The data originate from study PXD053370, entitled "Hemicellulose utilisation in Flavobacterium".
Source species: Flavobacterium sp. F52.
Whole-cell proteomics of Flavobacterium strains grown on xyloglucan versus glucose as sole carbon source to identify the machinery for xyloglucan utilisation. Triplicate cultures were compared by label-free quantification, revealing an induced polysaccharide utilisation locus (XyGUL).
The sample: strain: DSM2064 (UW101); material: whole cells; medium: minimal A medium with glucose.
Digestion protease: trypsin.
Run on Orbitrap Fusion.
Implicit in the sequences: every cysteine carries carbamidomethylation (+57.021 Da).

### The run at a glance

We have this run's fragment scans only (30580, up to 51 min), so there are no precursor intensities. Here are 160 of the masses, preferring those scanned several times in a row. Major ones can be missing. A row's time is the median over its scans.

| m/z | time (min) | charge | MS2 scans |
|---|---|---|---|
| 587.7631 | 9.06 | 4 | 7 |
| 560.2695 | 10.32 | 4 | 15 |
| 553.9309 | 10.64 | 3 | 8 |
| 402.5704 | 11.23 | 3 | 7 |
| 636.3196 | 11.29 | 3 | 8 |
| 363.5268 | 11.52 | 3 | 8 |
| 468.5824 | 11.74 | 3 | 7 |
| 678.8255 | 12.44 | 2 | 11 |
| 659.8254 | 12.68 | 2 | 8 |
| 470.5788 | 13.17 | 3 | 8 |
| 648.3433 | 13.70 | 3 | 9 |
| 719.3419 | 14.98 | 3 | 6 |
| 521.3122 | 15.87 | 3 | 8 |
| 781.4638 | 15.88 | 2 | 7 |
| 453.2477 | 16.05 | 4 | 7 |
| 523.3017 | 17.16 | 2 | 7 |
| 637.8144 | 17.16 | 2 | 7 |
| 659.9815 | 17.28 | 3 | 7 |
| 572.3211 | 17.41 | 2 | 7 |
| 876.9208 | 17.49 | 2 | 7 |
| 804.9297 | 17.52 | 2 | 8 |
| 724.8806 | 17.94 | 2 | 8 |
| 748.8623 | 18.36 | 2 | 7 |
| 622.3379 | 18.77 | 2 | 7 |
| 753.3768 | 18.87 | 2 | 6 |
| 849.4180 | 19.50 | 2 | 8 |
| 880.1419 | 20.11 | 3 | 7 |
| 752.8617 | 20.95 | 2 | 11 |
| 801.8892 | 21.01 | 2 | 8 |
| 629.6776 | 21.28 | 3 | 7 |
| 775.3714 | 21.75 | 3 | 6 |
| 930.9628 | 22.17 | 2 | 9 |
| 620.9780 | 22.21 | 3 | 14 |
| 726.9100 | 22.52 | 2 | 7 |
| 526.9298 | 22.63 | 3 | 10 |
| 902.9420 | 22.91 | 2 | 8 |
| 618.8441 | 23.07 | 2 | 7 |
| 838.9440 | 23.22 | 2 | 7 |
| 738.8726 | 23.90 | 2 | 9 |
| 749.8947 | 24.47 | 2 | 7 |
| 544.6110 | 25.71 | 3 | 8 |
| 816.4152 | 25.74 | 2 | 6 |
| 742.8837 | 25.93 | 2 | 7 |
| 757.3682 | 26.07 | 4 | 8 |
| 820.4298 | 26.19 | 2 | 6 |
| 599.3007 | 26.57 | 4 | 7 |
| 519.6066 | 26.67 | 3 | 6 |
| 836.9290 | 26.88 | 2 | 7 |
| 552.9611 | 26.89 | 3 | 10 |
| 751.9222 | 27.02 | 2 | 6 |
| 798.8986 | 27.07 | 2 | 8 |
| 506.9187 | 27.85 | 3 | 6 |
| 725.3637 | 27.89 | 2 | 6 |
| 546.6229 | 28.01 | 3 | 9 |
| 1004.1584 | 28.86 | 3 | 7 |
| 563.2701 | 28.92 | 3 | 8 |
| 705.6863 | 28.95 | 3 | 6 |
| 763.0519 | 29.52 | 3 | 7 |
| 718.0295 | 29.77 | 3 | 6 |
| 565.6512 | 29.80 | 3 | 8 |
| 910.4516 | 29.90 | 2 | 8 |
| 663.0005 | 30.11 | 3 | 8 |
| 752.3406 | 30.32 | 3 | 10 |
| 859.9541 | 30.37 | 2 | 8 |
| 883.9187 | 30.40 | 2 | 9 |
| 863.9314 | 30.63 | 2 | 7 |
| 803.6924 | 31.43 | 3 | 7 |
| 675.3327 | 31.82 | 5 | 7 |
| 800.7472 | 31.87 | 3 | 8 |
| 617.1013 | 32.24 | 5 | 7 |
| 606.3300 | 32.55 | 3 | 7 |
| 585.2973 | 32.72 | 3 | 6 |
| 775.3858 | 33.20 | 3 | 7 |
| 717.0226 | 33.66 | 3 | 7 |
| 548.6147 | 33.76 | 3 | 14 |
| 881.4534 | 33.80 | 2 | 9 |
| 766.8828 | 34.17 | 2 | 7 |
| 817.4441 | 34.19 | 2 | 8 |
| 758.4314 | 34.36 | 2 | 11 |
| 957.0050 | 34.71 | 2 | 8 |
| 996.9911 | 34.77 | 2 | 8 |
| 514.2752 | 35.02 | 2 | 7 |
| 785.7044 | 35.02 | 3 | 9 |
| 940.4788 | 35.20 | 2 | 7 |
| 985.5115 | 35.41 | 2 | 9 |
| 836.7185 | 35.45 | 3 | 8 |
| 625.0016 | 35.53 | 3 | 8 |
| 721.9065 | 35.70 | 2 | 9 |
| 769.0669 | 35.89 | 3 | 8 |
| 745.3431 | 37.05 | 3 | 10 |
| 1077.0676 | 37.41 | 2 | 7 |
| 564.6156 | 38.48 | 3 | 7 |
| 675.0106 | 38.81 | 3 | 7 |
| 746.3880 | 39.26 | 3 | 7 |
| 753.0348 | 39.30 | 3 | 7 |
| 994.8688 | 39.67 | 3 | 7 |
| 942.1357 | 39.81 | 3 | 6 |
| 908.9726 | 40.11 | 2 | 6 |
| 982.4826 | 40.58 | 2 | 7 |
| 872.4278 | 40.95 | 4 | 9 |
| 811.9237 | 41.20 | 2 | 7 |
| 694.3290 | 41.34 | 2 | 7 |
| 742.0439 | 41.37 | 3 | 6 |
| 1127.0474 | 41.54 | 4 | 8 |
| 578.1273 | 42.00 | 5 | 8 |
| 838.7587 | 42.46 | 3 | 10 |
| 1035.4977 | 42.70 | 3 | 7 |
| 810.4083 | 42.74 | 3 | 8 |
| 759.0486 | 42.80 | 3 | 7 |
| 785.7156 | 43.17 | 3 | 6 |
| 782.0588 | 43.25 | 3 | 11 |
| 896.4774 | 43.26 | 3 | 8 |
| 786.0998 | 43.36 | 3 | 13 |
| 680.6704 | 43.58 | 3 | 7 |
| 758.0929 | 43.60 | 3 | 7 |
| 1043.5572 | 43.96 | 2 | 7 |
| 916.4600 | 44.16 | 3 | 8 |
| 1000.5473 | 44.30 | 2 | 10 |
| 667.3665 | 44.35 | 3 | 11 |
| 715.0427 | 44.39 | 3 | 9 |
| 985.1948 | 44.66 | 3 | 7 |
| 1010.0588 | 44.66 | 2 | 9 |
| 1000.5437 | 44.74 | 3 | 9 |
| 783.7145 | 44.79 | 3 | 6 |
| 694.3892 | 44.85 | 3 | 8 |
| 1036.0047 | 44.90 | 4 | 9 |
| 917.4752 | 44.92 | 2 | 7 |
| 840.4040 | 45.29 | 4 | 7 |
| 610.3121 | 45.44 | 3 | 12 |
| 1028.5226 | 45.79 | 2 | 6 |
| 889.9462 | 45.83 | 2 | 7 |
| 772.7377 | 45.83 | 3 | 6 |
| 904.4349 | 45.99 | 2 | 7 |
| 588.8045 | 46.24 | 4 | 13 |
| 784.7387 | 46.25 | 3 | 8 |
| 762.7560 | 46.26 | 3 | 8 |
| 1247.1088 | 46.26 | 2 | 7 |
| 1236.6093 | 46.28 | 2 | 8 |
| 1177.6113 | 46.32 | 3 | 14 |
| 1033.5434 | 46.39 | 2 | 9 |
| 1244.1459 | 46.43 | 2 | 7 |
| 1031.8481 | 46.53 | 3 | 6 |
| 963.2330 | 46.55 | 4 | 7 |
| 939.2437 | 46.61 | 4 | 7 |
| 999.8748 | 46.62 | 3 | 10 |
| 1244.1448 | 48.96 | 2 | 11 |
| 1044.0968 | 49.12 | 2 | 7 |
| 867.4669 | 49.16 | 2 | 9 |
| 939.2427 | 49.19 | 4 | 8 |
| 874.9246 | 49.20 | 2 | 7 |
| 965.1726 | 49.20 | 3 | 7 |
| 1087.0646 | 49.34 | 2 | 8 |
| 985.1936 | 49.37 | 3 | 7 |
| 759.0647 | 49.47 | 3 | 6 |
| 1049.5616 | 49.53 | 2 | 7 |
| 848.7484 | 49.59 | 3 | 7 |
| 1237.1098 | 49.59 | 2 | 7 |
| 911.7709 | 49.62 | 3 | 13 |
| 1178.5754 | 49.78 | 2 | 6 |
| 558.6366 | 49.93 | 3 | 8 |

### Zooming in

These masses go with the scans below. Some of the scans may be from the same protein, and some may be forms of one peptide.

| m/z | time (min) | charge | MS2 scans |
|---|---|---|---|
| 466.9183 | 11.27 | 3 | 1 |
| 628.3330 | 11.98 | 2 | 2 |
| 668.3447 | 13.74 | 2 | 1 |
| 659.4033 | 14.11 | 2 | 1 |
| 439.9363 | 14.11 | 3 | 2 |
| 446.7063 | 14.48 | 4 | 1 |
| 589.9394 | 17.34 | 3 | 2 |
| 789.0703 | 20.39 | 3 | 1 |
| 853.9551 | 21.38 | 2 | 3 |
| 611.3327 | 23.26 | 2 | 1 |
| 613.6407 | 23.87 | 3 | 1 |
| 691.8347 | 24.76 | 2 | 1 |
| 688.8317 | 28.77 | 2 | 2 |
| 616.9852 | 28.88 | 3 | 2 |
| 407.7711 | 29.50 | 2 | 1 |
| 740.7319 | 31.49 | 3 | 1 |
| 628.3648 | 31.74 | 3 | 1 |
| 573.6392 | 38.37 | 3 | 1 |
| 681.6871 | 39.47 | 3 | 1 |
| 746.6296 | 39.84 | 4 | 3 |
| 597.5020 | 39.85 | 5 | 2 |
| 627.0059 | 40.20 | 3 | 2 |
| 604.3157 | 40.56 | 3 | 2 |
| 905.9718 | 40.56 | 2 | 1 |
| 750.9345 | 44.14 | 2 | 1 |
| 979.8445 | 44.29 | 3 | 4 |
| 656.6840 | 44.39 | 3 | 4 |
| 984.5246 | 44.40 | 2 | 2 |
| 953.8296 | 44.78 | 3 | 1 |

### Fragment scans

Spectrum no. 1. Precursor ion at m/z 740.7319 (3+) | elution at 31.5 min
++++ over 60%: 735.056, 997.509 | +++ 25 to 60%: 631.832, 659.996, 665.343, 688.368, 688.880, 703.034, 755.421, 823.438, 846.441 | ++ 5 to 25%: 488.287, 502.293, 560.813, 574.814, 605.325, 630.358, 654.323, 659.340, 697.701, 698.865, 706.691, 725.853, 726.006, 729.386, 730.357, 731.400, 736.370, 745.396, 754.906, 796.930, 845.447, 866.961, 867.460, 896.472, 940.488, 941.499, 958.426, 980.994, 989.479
Call: LLNFSHIVSHNLNTQAGNIK
Estimated probability: 0.99
Protein: histidine kinase (NU08_3225, A0A444VW75, Flavobacterium anhuiense)
Peak annotations: 502.29 y5, 630.36 y6, 731.40 y7, 845.45 y8, 605.33 y11^2+, 754.91 y14^2+, 823.44 y15^2+, 866.96 y16^2+, 940.49 y17^2+, 997.51 y18^2+, 665.34 y18^3+, 703.03 y19^3+, 488.29 b4, 574.81 b10^2+, 631.83 b11^2+, 688.37 b12^2+, 745.40 b13^2+, 980.99 b18^2+, 941.50 y9-NH3, 735.06 parent-NH3^3+, 867.46 y16^2+ isotope

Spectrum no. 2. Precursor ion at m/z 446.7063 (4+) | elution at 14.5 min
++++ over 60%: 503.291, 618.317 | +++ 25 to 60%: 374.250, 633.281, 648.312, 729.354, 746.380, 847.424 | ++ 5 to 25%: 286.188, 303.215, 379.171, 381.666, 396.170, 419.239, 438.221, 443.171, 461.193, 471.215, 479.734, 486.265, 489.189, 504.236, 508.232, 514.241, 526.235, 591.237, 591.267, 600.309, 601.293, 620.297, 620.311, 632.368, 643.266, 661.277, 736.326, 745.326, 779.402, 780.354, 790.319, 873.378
Call: FM(+15.99)GHTFAETQDEAKR
Estimated probability: 0.98
Peak annotations: 303.22 y2, 374.25 y3, 503.29 y4, 618.32 y5, 746.38 y6, 847.42 y7, 648.31 y11^2+, 489.19 b4, 286.19 y2-NH3, 486.27 y4-NH3, 600.31 y5-H2O, 601.29 y5-NH3, 729.35 y6-NH3, 479.73 y8-H2O^2+, 526.24 b5-CH4SO, 461.19 a4, 443.17 int(M(+15.99)GHT)

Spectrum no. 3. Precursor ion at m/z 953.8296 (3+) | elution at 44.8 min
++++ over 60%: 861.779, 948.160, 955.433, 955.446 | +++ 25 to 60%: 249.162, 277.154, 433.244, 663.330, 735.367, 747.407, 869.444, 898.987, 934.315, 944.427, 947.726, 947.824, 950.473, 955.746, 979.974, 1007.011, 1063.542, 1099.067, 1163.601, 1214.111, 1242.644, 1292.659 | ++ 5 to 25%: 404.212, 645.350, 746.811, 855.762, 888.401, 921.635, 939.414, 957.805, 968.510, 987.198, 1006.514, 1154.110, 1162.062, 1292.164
Call: IYVGTESSIDSSKPIASYLISLMEQK
Estimated probability: 0.90
Peak annotations: 404.21 y3, 735.37 y6, 1099.07 y20^2+, 1163.60 y21^2+, 1214.11 y22^2+, 1242.64 y23^2+, 1292.16 y24^2+, 861.78 y24^3+, 277.15 b2, 433.24 b4, 663.33 b6, 950.47 b9, 1006.51 b19^2+, 1154.11 b22-H2O^2+, 249.16 a2, 947.82 parent-H2O^3+, 948.16 parent-NH3^3+, 1292.66 y24^2+ isotope

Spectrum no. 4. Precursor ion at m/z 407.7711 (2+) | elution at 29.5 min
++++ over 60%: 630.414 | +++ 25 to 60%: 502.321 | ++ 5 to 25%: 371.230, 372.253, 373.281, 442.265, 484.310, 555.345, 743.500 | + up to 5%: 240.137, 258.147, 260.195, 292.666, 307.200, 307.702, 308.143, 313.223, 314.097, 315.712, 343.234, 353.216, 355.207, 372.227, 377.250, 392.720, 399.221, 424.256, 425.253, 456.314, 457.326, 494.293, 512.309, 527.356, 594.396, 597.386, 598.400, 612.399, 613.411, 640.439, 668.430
Call: no reliable match

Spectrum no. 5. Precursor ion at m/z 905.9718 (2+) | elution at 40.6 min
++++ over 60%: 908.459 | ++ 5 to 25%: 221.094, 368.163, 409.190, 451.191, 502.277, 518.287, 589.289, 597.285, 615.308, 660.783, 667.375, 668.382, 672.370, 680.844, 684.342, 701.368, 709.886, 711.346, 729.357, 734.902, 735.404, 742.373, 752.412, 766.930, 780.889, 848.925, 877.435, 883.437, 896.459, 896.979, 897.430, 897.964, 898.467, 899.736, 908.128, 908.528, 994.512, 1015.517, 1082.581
Call: YGFTFLGTKEPFIYK
Estimated probability: 0.90
Peak annotations: 667.38 y5, 1082.58 y9, 221.09 b2, 368.16 b3, 729.36 b6, 1015.52 b9, 451.19 b4-H2O, 711.35 b6-H2O, 742.37 b13-H2O^2+, 896.98 parent-H2O^2+

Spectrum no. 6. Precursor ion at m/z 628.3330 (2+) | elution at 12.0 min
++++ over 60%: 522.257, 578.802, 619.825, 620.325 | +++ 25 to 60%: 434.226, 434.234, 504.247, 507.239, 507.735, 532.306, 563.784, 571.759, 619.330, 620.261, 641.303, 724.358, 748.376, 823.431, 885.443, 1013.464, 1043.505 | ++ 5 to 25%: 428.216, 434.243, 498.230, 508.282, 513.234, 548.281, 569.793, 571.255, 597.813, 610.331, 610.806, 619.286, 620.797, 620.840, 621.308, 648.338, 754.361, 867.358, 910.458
Call: VIGTHTDVSAQK
Estimated probability: 0.99
Protein: histidine kinase (NU08_3225, A0A444VW75, Flavobacterium anhuiense)
Peak annotations: 532.31 y5, 748.38 y7, 885.44 y8, 1043.51 y10, 522.26 y10^2+, 578.80 y11^2+, 508.28 b5, 724.36 b7, 823.43 b8, 910.46 b9, 569.79 y11-H2O^2+, 619.33 parent-H2O^2+, 619.83 parent-NH3^2+, 620.33 parent-NH3^2+ isotope

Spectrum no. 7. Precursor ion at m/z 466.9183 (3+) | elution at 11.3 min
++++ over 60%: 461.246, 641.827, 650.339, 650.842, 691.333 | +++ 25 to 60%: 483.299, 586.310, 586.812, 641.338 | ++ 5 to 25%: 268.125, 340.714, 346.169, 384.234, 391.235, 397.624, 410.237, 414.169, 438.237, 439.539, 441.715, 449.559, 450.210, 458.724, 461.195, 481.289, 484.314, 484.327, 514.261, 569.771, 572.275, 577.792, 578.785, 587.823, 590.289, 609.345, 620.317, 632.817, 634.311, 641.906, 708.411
Call: VQRVPQTETQGR
Estimated probability: 0.99
Protein: Peptide chain release factor 1 (prfA, A0A444VYB4, Flavobacterium anhuiense)
Peak annotations: 461.25 y4, 590.29 y5, 691.33 y6, 346.17 y6^2+, 458.72 y8^2+, 586.31 y10^2+, 650.34 y11^2+, 384.23 b3, 483.30 b4, 708.41 b6, 572.28 y5-H2O, 450.21 y8-NH3^2+, 577.79 y10-NH3^2+, 641.34 y11-H2O^2+, 641.83 y11-NH3^2+, 481.29 int(QRVP), 586.81 y10^2+ isotope, 650.84 y11^2+ isotope

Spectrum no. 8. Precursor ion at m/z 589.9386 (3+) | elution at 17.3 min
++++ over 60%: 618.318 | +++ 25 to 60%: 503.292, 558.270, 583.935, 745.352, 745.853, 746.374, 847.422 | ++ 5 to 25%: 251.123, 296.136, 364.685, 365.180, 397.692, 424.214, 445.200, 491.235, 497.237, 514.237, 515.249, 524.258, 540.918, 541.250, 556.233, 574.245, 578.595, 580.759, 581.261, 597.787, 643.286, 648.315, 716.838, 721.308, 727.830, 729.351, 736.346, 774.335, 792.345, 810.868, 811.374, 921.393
Relative to scan 2, this peptide measures about 16.00 Da lighter. Recurring here: that scan's y4, y5, y6, y7 and y11^2+.
Call: FMGHTFAETQDEAKR
Estimated probability: 0.99
Peak annotations: 503.29 y4, 618.32 y5, 746.37 y6, 847.42 y7, 424.21 y7^2+, 524.26 y9^2+, 597.79 y10^2+, 648.32 y11^2+, 716.84 y12^2+, 745.35 y13^2+, 497.24 y13^3+, 810.87 y14^2+, 540.92 y14^3+, 574.25 b5, 721.31 b6, 792.35 b7, 921.39 b8, 729.35 y6-NH3, 364.69 y6-H2O^2+, 365.18 y6-NH3^2+, 515.25 y9-H2O^2+, 736.35 y13-H2O^2+, 556.23 b5-H2O, 774.34 b7-H2O, 251.12 a2, 583.94 parent-H2O^3+, 296.14 int(GHT), 541.25 y14^3+ isotope, 745.85 y13^2+ isotope, 811.37 y14^2+ isotope

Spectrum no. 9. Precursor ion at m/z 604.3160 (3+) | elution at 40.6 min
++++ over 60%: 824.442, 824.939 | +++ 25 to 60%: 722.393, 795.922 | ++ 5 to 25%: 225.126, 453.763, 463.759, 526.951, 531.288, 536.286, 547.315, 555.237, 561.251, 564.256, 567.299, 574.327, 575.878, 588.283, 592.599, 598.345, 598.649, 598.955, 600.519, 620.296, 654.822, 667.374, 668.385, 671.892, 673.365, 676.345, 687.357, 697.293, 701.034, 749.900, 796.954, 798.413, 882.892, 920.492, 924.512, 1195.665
Call: YGFTFLGTKEPFIYK
Estimated probability: 0.90
Peak annotations: 667.37 y5, 924.51 y7, 1195.67 y10, 598.35 y10^2+, 722.39 y12^2+, 795.92 y13^2+, 824.44 y14^2+, 453.76 y7-H2O^2+, 598.65 parent-NH3^3+, 824.94 y14^2+ isotope

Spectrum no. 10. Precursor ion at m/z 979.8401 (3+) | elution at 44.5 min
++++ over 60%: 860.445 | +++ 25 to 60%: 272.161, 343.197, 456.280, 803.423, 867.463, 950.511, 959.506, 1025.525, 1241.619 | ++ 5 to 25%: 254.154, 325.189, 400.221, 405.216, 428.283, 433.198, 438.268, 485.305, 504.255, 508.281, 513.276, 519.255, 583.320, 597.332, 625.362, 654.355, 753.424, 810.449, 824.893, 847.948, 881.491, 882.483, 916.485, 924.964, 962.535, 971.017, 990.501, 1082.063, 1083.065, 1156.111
Call: GTIALGDFIAEATKN(+0.98)GAFSLVGGGDSVAAVK
Estimated probability: 0.75
Peak annotations: 803.42 y9, 860.45 y10, 1025.53 y22^2+, 1082.06 y23^2+, 1241.62 y26^2+, 272.16 b3, 343.20 b4, 456.28 b5, 959.51 b10, 916.49 y20-H2O^2+, 325.19 b4-H2O, 438.27 b5-H2O, 428.28 a5

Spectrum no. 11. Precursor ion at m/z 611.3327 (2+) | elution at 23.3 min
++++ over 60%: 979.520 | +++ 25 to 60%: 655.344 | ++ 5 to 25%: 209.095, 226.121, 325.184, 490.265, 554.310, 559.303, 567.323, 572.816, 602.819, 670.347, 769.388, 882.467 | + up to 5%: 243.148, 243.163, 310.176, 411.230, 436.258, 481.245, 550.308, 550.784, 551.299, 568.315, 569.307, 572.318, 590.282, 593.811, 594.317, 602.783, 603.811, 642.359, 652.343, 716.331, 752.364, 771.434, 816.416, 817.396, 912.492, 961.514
Call: NKPLNPFTYK
Estimated probability: 0.99
Peak annotations: 310.18 y2, 655.34 y5, 769.39 y6, 882.47 y7, 979.52 y8, 490.27 y8^2+, 554.31 y9^2+, 243.15 b2, 567.32 b5, 912.49 b8, 752.36 y6-NH3, 961.51 y8-H2O, 226.12 b2-NH3, 436.26 b4-NH3, 602.82 parent-NH3^2+, 325.18 int(PLN), 569.31 int(PLNPF)

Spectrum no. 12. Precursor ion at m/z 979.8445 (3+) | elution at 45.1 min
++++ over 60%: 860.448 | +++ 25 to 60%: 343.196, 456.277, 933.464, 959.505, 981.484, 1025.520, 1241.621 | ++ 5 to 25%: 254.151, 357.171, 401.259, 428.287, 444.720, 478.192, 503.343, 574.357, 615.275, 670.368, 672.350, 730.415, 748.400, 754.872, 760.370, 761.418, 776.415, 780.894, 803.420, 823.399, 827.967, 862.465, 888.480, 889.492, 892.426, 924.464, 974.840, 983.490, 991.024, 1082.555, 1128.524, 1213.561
Call: GTIALGDFIAEATKN(+0.98)GAFSLVGGGDSVAAVK
Estimated probability: 0.80
Peak annotations: 574.36 y6, 803.42 y9, 860.45 y10, 1025.52 y22^2+, 1241.62 y26^2+, 343.20 b4, 456.28 b5, 888.48 b9, 959.51 b10, 780.89 b16^2+, 933.46 b19^2+, 672.35 y7-NH3, 254.15 b3-H2O, 924.46 b19-H2O^2+, 981.48 b20-NH3^2+, 428.29 a5

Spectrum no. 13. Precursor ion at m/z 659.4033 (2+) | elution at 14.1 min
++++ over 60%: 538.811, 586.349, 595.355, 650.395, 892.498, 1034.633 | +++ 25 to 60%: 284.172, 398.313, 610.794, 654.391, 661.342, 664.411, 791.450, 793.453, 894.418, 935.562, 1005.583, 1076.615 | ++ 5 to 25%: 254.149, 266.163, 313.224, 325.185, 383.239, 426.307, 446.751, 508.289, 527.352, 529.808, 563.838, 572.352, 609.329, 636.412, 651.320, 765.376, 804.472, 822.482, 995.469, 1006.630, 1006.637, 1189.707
Call: KLALTHSALVHK
Estimated probability: 0.99
Peak annotations: 284.17 y2, 383.24 y3, 654.39 y6, 791.45 y7, 892.50 y8, 446.75 y8^2+, 1005.58 y9, 1076.62 y10, 538.81 y10^2+, 1189.71 y11, 595.36 y11^2+, 313.22 b3, 426.31 b4, 527.35 b5, 664.41 b6, 822.48 b8, 935.56 b9, 1034.63 b10, 586.35 b11^2+, 266.16 y2-H2O, 529.81 y10-H2O^2+, 804.47 b8-H2O, 398.31 a4, 1006.64 a10, 650.40 parent-H2O^2+

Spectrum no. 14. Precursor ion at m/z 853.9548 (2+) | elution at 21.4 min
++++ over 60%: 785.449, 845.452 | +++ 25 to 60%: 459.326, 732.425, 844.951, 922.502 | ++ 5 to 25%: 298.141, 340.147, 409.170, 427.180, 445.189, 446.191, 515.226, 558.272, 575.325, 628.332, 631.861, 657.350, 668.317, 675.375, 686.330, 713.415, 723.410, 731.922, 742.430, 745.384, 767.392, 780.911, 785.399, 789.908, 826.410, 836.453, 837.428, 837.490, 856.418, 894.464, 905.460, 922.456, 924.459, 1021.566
Call: EDLSIQVHPNDKLAK
Estimated probability: 0.99
Protein: Phosphohexomutase (NU08_4374, A0A444VSL6, Flavobacterium anhuiense)
Peak annotations: 459.33 y4, 785.45 y7, 922.50 y8, 1021.57 y9, 575.33 y10^2+, 631.86 y11^2+, 675.38 y12^2+, 731.92 y13^2+, 445.19 b4, 558.27 b5, 686.33 b6, 785.40 b7, 922.46 b8, 745.38 b13^2+, 780.91 b14^2+, 723.41 y13-NH3^2+, 340.15 b3-H2O, 427.18 b4-H2O, 668.32 b6-H2O, 767.39 b7-H2O, 894.46 a8, 844.95 parent-H2O^2+, 732.43 y13^2+ isotope

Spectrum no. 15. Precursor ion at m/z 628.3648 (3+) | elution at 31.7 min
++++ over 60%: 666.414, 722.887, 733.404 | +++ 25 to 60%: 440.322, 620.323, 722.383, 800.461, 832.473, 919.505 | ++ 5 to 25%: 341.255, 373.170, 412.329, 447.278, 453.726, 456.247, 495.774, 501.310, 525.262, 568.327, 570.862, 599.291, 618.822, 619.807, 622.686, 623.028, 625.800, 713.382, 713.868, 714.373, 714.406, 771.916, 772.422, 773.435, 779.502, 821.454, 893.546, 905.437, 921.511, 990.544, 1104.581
Call: KLVVPEINASVLTKEDK
Estimated probability: 0.99
Peak annotations: 620.32 y5, 733.40 y6, 832.47 y7, 919.51 y8, 990.54 y9, 495.77 y9^2+, 1104.58 y10, 722.38 y13^2+, 771.92 y14^2+, 821.45 y15^2+, 341.26 b3, 440.32 b4, 666.41 b6, 779.50 b7, 893.55 b8, 447.28 b8^2+, 373.17 y3-H2O, 713.38 y13-H2O^2+, 713.87 y13-NH3^2+, 412.33 a4, 622.69 parent-NH3^3+, 525.26 int(PEINA), 714.37 y13-NH3^2+ isotope, 772.42 y14^2+ isotope

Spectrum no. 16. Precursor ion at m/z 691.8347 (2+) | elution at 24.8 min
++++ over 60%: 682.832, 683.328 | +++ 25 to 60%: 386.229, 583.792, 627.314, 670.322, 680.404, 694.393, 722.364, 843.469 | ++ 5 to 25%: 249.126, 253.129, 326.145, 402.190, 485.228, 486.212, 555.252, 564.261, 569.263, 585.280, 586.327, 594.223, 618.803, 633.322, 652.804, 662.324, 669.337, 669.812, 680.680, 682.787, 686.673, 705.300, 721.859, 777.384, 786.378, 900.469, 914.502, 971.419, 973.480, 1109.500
Call: EFGYDLRPTER
Estimated probability: 0.35
Peak annotations: 386.23 y6^2+, 627.31 y10^2+, 485.23 y4-NH3, 618.80 y10-NH3^2+, 594.22 b5-H2O, 249.13 a2, 682.83 parent-H2O^2+, 683.33 parent-NH3^2+

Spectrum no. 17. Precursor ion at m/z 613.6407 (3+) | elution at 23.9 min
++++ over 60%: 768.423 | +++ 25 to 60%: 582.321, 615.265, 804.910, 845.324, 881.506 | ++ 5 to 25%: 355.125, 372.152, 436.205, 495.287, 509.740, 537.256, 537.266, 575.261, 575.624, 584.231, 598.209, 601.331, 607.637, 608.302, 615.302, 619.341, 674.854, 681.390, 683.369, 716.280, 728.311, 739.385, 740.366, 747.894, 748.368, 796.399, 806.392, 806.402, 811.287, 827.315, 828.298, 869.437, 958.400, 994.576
Call: TENEQNELISVSGYKK
Estimated probability: 0.99
Peak annotations: 495.29 y4, 582.32 y5, 681.39 y6, 768.42 y7, 881.51 y8, 994.58 y9, 619.34 y11^2+, 683.37 y12^2+, 747.89 y13^2+, 804.91 y14^2+, 869.44 y15^2+, 716.28 b6, 845.32 b7, 958.40 b8, 674.85 y12-NH3^2+, 739.39 y13-NH3^2+, 796.40 y14-NH3^2+, 584.23 b5-H2O, 827.32 b7-H2O, 828.30 b7-NH3, 607.64 parent-H2O^3+, 372.15 int(NEQ)

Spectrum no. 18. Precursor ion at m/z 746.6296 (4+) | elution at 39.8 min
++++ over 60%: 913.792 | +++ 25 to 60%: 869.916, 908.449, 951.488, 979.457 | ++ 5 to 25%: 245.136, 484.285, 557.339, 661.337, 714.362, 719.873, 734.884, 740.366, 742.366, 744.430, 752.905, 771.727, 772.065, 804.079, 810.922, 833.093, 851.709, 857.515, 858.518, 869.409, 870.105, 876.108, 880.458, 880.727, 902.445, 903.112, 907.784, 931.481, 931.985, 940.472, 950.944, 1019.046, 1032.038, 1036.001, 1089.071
Call: MLNQSPHNSIEIDEFDKQILFHLSK
Estimated probability: 0.90
Peak annotations: 484.29 y4, 744.43 y6, 857.52 y7, 557.34 y9^2+, 752.91 y12^2+, 931.48 y15^2+, 771.73 y19^3+, 804.08 y20^3+, 833.09 y21^3+, 913.79 y23^3+, 951.49 y24^3+, 742.37 parent-NH3^4+, 772.07 y19^3+ isotope, 931.99 y15^2+ isotope

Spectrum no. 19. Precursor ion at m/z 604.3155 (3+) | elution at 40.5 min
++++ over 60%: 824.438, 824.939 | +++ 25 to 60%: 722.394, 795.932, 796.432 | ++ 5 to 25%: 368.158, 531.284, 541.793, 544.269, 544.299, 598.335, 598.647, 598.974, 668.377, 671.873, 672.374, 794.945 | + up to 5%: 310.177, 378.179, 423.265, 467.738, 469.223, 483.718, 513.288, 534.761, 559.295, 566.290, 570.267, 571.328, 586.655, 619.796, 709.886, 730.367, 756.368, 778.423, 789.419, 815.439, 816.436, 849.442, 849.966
Same precursor as scan 9 and at about the same time. The peaks in common include that scan's y10^2+, y12^2+, y13^2+ and y14^2+.
Call: YGFTFLGTKEPFIYK
Estimated probability: 0.99
Peak annotations: 310.18 y2, 423.27 y3, 796.43 y6, 513.29 y8^2+, 541.79 y9^2+, 598.34 y10^2+, 671.87 y11^2+, 722.39 y12^2+, 795.93 y13^2+, 824.44 y14^2+, 368.16 b3, 778.42 y6-H2O, 815.44 y14-H2O^2+, 598.65 parent-NH3^3+, 672.37 y11^2+ isotope, 824.94 y14^2+ isotope

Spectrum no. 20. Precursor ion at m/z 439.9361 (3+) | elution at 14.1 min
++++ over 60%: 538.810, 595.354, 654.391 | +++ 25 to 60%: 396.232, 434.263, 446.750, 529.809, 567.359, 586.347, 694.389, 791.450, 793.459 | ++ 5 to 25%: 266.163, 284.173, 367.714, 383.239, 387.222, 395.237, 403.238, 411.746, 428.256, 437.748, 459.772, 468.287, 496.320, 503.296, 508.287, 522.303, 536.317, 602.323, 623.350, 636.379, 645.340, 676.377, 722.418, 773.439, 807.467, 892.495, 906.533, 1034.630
Same neutral mass as scan 13, at another charge and at about the same time. Recurring here: scan 13's y2, y3, y6, y7, y8, y8^2+, y10^2+ and y11^2+.
Call: KLALTHSALVHK
Estimated probability: 0.99
Peak annotations: 284.17 y2, 383.24 y3, 496.32 y4, 567.36 y5, 654.39 y6, 791.45 y7, 396.23 y7^2+, 892.50 y8, 446.75 y8^2+, 503.30 y9^2+, 538.81 y10^2+, 595.35 y11^2+, 411.75 b8^2+, 468.29 b9^2+, 1034.63 b10, 586.35 b11^2+, 636.38 y6-H2O, 773.44 y7-H2O, 387.22 y7-H2O^2+, 437.75 y8-H2O^2+, 529.81 y10-H2O^2+, 367.71 b7-NH3^2+, 403.24 b8-NH3^2+, 459.77 b9-NH3^2+, 434.26 parent-NH3^3+

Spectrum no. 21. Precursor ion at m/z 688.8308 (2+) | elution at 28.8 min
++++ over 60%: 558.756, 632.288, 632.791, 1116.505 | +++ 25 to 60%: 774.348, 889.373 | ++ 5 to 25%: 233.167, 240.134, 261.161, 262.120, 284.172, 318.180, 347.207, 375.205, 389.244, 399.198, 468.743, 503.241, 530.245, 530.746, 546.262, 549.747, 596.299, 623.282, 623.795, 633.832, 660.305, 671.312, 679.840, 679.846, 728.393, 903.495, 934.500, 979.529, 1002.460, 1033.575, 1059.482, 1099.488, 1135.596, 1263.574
Call: LFGGLDNNFDHK
Estimated probability: 0.99
Peak annotations: 284.17 y2, 399.20 y3, 546.26 y4, 660.31 y5, 774.35 y6, 889.37 y7, 1002.46 y8, 1059.48 y9, 530.25 y9^2+, 1116.51 y10, 558.76 y10^2+, 1263.57 y11, 632.29 y11^2+, 261.16 b2, 318.18 b3, 375.21 b4, 1099.49 y10-NH3, 549.75 y10-H2O^2+, 623.28 y11-H2O^2+, 233.17 a2, 347.21 a4, 262.12 int(NF), 632.79 y11^2+ isotope

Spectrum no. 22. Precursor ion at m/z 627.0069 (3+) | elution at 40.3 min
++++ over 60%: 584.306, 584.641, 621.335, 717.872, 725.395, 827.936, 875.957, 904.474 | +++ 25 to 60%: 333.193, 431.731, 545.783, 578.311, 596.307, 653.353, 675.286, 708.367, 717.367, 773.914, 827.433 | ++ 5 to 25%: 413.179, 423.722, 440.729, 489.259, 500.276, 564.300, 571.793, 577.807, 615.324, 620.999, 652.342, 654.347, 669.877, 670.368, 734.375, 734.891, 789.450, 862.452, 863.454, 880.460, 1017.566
Call: KPWEIAHLDTLELWK
Estimated probability: 0.99
Peak annotations: 333.19 y2, 789.45 y6, 904.47 y7, 1017.57 y8, 577.81 y9^2+, 669.88 y11^2+, 827.43 y13^2+, 875.96 y14^2+, 584.31 y14^3+, 725.40 b6, 862.45 b7, 431.73 b7^2+, 545.78 b9^2+, 596.31 b10^2+, 717.37 b12^2+, 773.91 b13^2+, 500.28 y8-H2O^2+, 708.37 b6-NH3, 621.00 parent-H2O^3+, 621.34 parent-NH3^3+, 413.18 int(PWE), 578.31 y9^2+ isotope, 584.64 y14^3+ isotope, 717.87 b12^2+ isotope, 827.94 y13^2+ isotope

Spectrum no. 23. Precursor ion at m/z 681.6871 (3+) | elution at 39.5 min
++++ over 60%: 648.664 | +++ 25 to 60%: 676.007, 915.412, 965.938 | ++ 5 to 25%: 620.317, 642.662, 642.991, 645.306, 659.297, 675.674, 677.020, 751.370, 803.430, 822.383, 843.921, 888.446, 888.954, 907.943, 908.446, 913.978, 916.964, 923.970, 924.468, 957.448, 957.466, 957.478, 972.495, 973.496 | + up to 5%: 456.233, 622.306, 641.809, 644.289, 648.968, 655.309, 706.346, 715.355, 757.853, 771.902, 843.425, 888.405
Call: VPASFLQEHDNAVFILDK
Estimated probability: 0.60
Alternative assignments: KVEAIFDMRPYFIEQR as its M+1 isotope 0.10
Peak annotations, assuming the first: 888.45 y15^2+, 923.97 y16^2+, 972.50 y17^2+, 648.66 y17^3+, 655.31 b12^2+, 706.35 y12-NH3^2+, 675.67 parent-H2O^3+, 676.01 parent-NH3^3+, 888.95 y15^2+ isotope, 924.47 y16^2+ isotope

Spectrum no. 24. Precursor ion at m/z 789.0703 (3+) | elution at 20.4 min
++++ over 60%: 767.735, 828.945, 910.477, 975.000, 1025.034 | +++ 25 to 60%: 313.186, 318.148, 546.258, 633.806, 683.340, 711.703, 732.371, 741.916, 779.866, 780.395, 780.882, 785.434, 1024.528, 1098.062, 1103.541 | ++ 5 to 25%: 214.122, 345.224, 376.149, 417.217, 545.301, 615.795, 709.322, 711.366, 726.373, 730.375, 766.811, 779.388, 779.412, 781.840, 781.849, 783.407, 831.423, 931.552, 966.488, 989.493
Call: AVM(+15.99)VEYSSPNTNKPLHLGHVR
Estimated probability: 0.90
Protein: Arginine--tRNA ligase (argS, A0AAC9D229, Flavobacterium anhuiense)
Peak annotations: 741.92 y13^2+, 785.43 y14^2+, 828.95 y15^2+, 910.48 y16^2+, 975.00 y17^2+, 1024.53 y18^2+, 1098.06 y19^2+, 732.37 y19^3+, 318.15 b3, 417.22 b4, 546.26 b5, 709.32 b6, 966.49 y17-NH3^2+, 767.74 parent-CH4SO^3+, 783.41 parent-NH3^3+, 1025.03 y18^2+ isotope
Another precursor seems to contribute: VNVYGGGTTGQAEAVR, charge 2, m/z 789.89; its peaks: 313.19 b3, 345.22 y3, 545.30 y5, 989.49 y10, 1103.54 y12

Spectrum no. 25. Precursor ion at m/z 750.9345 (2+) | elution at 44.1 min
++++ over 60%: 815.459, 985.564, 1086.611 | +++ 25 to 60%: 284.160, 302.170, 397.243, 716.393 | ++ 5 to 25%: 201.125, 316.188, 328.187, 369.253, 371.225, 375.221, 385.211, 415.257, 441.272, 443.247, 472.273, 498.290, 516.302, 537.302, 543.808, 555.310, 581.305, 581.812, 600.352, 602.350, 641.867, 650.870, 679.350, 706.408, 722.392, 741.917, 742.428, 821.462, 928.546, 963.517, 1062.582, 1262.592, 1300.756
Call: SITITGLVNNILDK
Estimated probability: 0.99
Peak annotations: 375.22 y3, 602.35 y5, 716.39 y6, 815.46 y7, 928.55 y8, 985.56 y9, 1086.61 y10, 543.81 y10^2+, 600.35 y11^2+, 1300.76 y12, 650.87 y12^2+, 201.13 b2, 302.17 b3, 415.26 b4, 516.30 b5, 641.87 y12-H2O^2+, 284.16 b3-H2O, 397.24 b4-H2O, 498.29 b5-H2O, 555.31 b6-H2O, 742.43 parent-NH3^2+, 316.19 int(TIT)

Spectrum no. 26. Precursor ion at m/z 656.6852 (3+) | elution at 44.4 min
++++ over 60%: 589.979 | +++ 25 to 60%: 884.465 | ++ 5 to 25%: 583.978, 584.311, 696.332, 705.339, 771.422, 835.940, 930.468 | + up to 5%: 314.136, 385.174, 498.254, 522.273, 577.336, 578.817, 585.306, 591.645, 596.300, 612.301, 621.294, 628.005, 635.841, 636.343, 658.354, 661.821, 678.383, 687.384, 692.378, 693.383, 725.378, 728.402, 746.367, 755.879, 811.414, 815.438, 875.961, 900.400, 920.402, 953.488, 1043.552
Call: SLPESAINLIDHTMSVLK
Estimated probability: 0.99
Peak annotations: 577.34 y5, 678.38 y6, 815.44 y7, 930.47 y8, 1043.55 y9, 522.27 y9^2+, 578.82 y10^2+, 635.84 y11^2+, 692.38 y12^2+, 771.42 y14^2+, 835.94 y15^2+, 884.47 y16^2+, 589.98 y16^3+, 875.96 y16-NH3^2+, 314.14 int(PES), 498.25 int(PESAI), 612.30 int(PESAIN)

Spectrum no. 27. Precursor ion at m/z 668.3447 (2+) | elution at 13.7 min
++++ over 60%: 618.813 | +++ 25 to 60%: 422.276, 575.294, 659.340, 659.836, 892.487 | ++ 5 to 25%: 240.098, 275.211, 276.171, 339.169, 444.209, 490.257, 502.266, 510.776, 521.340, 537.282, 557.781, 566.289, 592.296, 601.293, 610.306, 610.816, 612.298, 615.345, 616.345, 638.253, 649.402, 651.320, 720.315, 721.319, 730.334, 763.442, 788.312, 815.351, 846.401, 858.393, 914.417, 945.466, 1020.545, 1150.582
Call: VSEQENQVFKK
Estimated probability: 0.99
Peak annotations: 275.21 y2, 422.28 y3, 521.34 y4, 649.40 y5, 763.44 y6, 892.49 y7, 1020.55 y8, 510.78 y8^2+, 575.29 y9^2+, 618.81 y10^2+, 444.21 b4, 815.35 b7, 914.42 b8, 502.27 y8-NH3^2+, 566.29 y9-H2O^2+, 610.31 y10-NH3^2+, 659.34 parent-H2O^2+, 659.84 parent-NH3^2+, 276.17 int(FK)

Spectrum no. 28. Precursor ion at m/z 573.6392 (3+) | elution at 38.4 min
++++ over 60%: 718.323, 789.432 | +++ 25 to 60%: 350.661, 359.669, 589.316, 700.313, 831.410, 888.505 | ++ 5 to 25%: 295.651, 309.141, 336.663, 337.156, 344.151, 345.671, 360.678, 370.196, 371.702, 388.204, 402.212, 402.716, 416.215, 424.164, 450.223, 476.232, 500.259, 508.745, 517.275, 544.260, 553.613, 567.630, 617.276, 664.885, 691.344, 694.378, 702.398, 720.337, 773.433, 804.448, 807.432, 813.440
Call: HLHDNTLVSILDDVK
Estimated probability: 0.99
Protein: Phosphohexomutase (NU08_4374, A0A444VSL6, Flavobacterium anhuiense)
Peak annotations: 476.23 y4, 589.32 y5, 702.40 y6, 789.43 y7, 888.51 y8, 388.20 b3, 617.28 b5, 309.14 b5^2+, 718.32 b6, 359.67 b6^2+, 831.41 b7, 370.20 b3-H2O, 700.31 b6-H2O, 350.66 b6-H2O^2+, 500.26 b9-H2O^2+, 567.63 parent-H2O^3+

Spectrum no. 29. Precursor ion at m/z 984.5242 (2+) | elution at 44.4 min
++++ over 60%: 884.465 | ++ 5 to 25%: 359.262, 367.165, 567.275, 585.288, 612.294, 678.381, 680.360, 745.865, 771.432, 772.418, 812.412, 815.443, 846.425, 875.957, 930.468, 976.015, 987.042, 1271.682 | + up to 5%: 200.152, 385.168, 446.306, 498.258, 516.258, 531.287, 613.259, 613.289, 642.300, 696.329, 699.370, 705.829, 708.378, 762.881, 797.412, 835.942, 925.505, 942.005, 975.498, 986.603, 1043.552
The same neutral mass as scan 26, at another charge and at about the same time. Recurring here: that scan's y6, y7, y8, y9, y15^2+ and y16^2+.
Call: SLPESAINLIDHTMSVLK
Estimated probability: 0.99
Peak annotations: 359.26 y3, 678.38 y6, 815.44 y7, 930.47 y8, 1043.55 y9, 835.94 y15^2+, 884.47 y16^2+, 585.29 b6, 812.41 b8, 925.51 b9, 875.96 y16-NH3^2+, 567.28 b6-H2O, 680.36 b7-H2O, 846.43 b16-NH3^2+, 976.02 parent-NH3^2+, 385.17 int(PESA), 612.29 int(PESAIN)

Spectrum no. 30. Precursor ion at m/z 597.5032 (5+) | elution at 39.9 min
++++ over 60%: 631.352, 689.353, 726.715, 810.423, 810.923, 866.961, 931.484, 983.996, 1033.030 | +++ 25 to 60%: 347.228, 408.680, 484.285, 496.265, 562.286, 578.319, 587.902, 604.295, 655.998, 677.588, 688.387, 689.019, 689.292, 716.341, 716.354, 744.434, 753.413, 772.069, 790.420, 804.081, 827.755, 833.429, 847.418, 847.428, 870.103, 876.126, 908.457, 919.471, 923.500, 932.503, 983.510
The same neutral mass as scan 18, at another charge and at about the same time. The peaks in common include scan 18's y4, y6, y15^2+ and y20^3+.
Call: MLNQSPHNSIEIDEFDKQILFHLSK
Estimated probability: 0.90
Peak annotations: 347.23 y3, 484.29 y4, 631.35 y5, 744.43 y6, 688.39 y11^2+, 810.42 y13^2+, 866.96 y14^2+, 931.48 y15^2+, 804.08 y20^3+, 810.92 y13^2+ isotope

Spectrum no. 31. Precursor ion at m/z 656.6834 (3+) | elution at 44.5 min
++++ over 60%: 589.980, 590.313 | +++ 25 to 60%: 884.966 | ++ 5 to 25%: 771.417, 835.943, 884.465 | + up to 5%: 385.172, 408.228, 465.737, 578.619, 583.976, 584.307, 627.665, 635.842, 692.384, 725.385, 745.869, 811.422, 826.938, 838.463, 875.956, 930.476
The same precursor as scan 26 and at about the same time. Recurring here: scan 26's y8, y11^2+, y12^2+, y14^2+, y15^2+, y16^2+ and y16^3+.
Call: SLPESAINLIDHTMSVLK
Estimated probability: 0.90
Peak annotations: 408.23 y7^2+, 930.48 y8, 465.74 y8^2+, 635.84 y11^2+, 692.38 y12^2+, 771.42 y14^2+, 835.94 y15^2+, 884.47 y16^2+, 589.98 y16^3+, 826.94 y15-H2O^2+, 875.96 y16-NH3^2+, 590.31 y16^3+ isotope, 884.97 y16^2+ isotope

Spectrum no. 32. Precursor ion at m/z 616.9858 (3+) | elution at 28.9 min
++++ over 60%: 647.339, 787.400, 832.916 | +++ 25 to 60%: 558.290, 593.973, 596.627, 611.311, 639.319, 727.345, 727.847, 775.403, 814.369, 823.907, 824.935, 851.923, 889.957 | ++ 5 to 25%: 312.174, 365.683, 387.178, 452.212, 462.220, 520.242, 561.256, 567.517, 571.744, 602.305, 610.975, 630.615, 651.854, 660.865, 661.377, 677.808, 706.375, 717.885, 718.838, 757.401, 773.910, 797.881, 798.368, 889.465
Call: ALDNDREIFTRLEEK
Estimated probability: 0.99
Protein: Glutamate-1-semialdehyde 2,1-aminomutase (hemL, A0A444W1M3, Flavobacterium anhuiense)
Peak annotations: 660.87 y10^2+, 775.40 y12^2+, 832.92 y13^2+, 889.47 y14^2+, 814.37 b7, 787.40 b13^2+, 851.92 b14^2+, 651.85 y10-H2O^2+, 823.91 y13-H2O^2+, 611.31 parent-NH3^3+

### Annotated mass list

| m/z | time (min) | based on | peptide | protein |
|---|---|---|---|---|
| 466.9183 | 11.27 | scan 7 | VQRVPQTETQGR | prfA |
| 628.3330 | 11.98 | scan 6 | VIGTHTDVSAQK | histidine kinase (A0A444VW75) |
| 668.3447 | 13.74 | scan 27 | VSEQENQVFKK | - |
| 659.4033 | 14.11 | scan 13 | KLALTHSALVHK | - |
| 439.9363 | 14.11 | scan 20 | KLALTHSALVHK | - |
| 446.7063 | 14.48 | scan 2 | FM(+15.99)GHTFAETQDEAKR | - |
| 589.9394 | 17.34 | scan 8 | FMGHTFAETQDEAKR | - |
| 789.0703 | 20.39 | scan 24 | AVM(+15.99)VEYSSPNTNKPLHLGHVR | argS |
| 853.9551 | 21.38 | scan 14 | EDLSIQVHPNDKLAK | Phosphohexomutase (A0A444VSL6) |
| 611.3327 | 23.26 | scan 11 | NKPLNPFTYK | - |
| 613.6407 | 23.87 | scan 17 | TENEQNELISVSGYKK | - |
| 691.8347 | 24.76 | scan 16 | EFGYDLRPTER (only a guess) | - |
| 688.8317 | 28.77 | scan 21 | LFGGLDNNFDHK | - |
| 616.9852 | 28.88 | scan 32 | ALDNDREIFTRLEEK | hemL |
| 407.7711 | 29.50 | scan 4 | no label | - |
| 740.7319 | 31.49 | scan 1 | LLNFSHIVSHNLNTQAGNIK | histidine kinase (A0A444VW75) |
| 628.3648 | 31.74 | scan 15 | KLVVPEINASVLTKEDK | - |
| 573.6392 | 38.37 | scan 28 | HLHDNTLVSILDDVK | Phosphohexomutase (A0A444VSL6) |
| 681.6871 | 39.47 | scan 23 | VPASFLQEHDNAVFILDK (uncertain) | - |
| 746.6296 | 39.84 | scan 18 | MLNQSPHNSIEIDEFDKQILFHLSK | - |
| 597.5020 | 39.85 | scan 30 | MLNQSPHNSIEIDEFDKQILFHLSK | - |
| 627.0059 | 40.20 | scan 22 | KPWEIAHLDTLELWK | - |
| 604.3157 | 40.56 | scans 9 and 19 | YGFTFLGTKEPFIYK | - |
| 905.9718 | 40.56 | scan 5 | YGFTFLGTKEPFIYK | - |
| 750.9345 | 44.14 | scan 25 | SITITGLVNNILDK | - |
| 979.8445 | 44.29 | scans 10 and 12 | GTIALGDFIAEATKN(+0.98)GAFSLVGGGDSVAAVK (uncertain) | - |
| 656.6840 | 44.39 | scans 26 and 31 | SLPESAINLIDHTMSVLK | - |
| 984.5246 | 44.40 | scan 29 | SLPESAINLIDHTMSVLK | - |
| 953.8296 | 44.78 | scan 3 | IYVGTESSIDSSKPIASYLISLMEQK | - |

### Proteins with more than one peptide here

- Scans 1 and 6: 2 peptides of histidine kinase (NU08_3225, A0A444VW75, Flavobacterium anhuiense). These scans cover residues 256-267 and 287-306 of its 506 residues.
- Scans 14 and 28: 2 peptides of Phosphohexomutase (NU08_4374, A0A444VSL6, Flavobacterium anhuiense). These scans cover residues 98-112 and 151-165 of its 322 residues.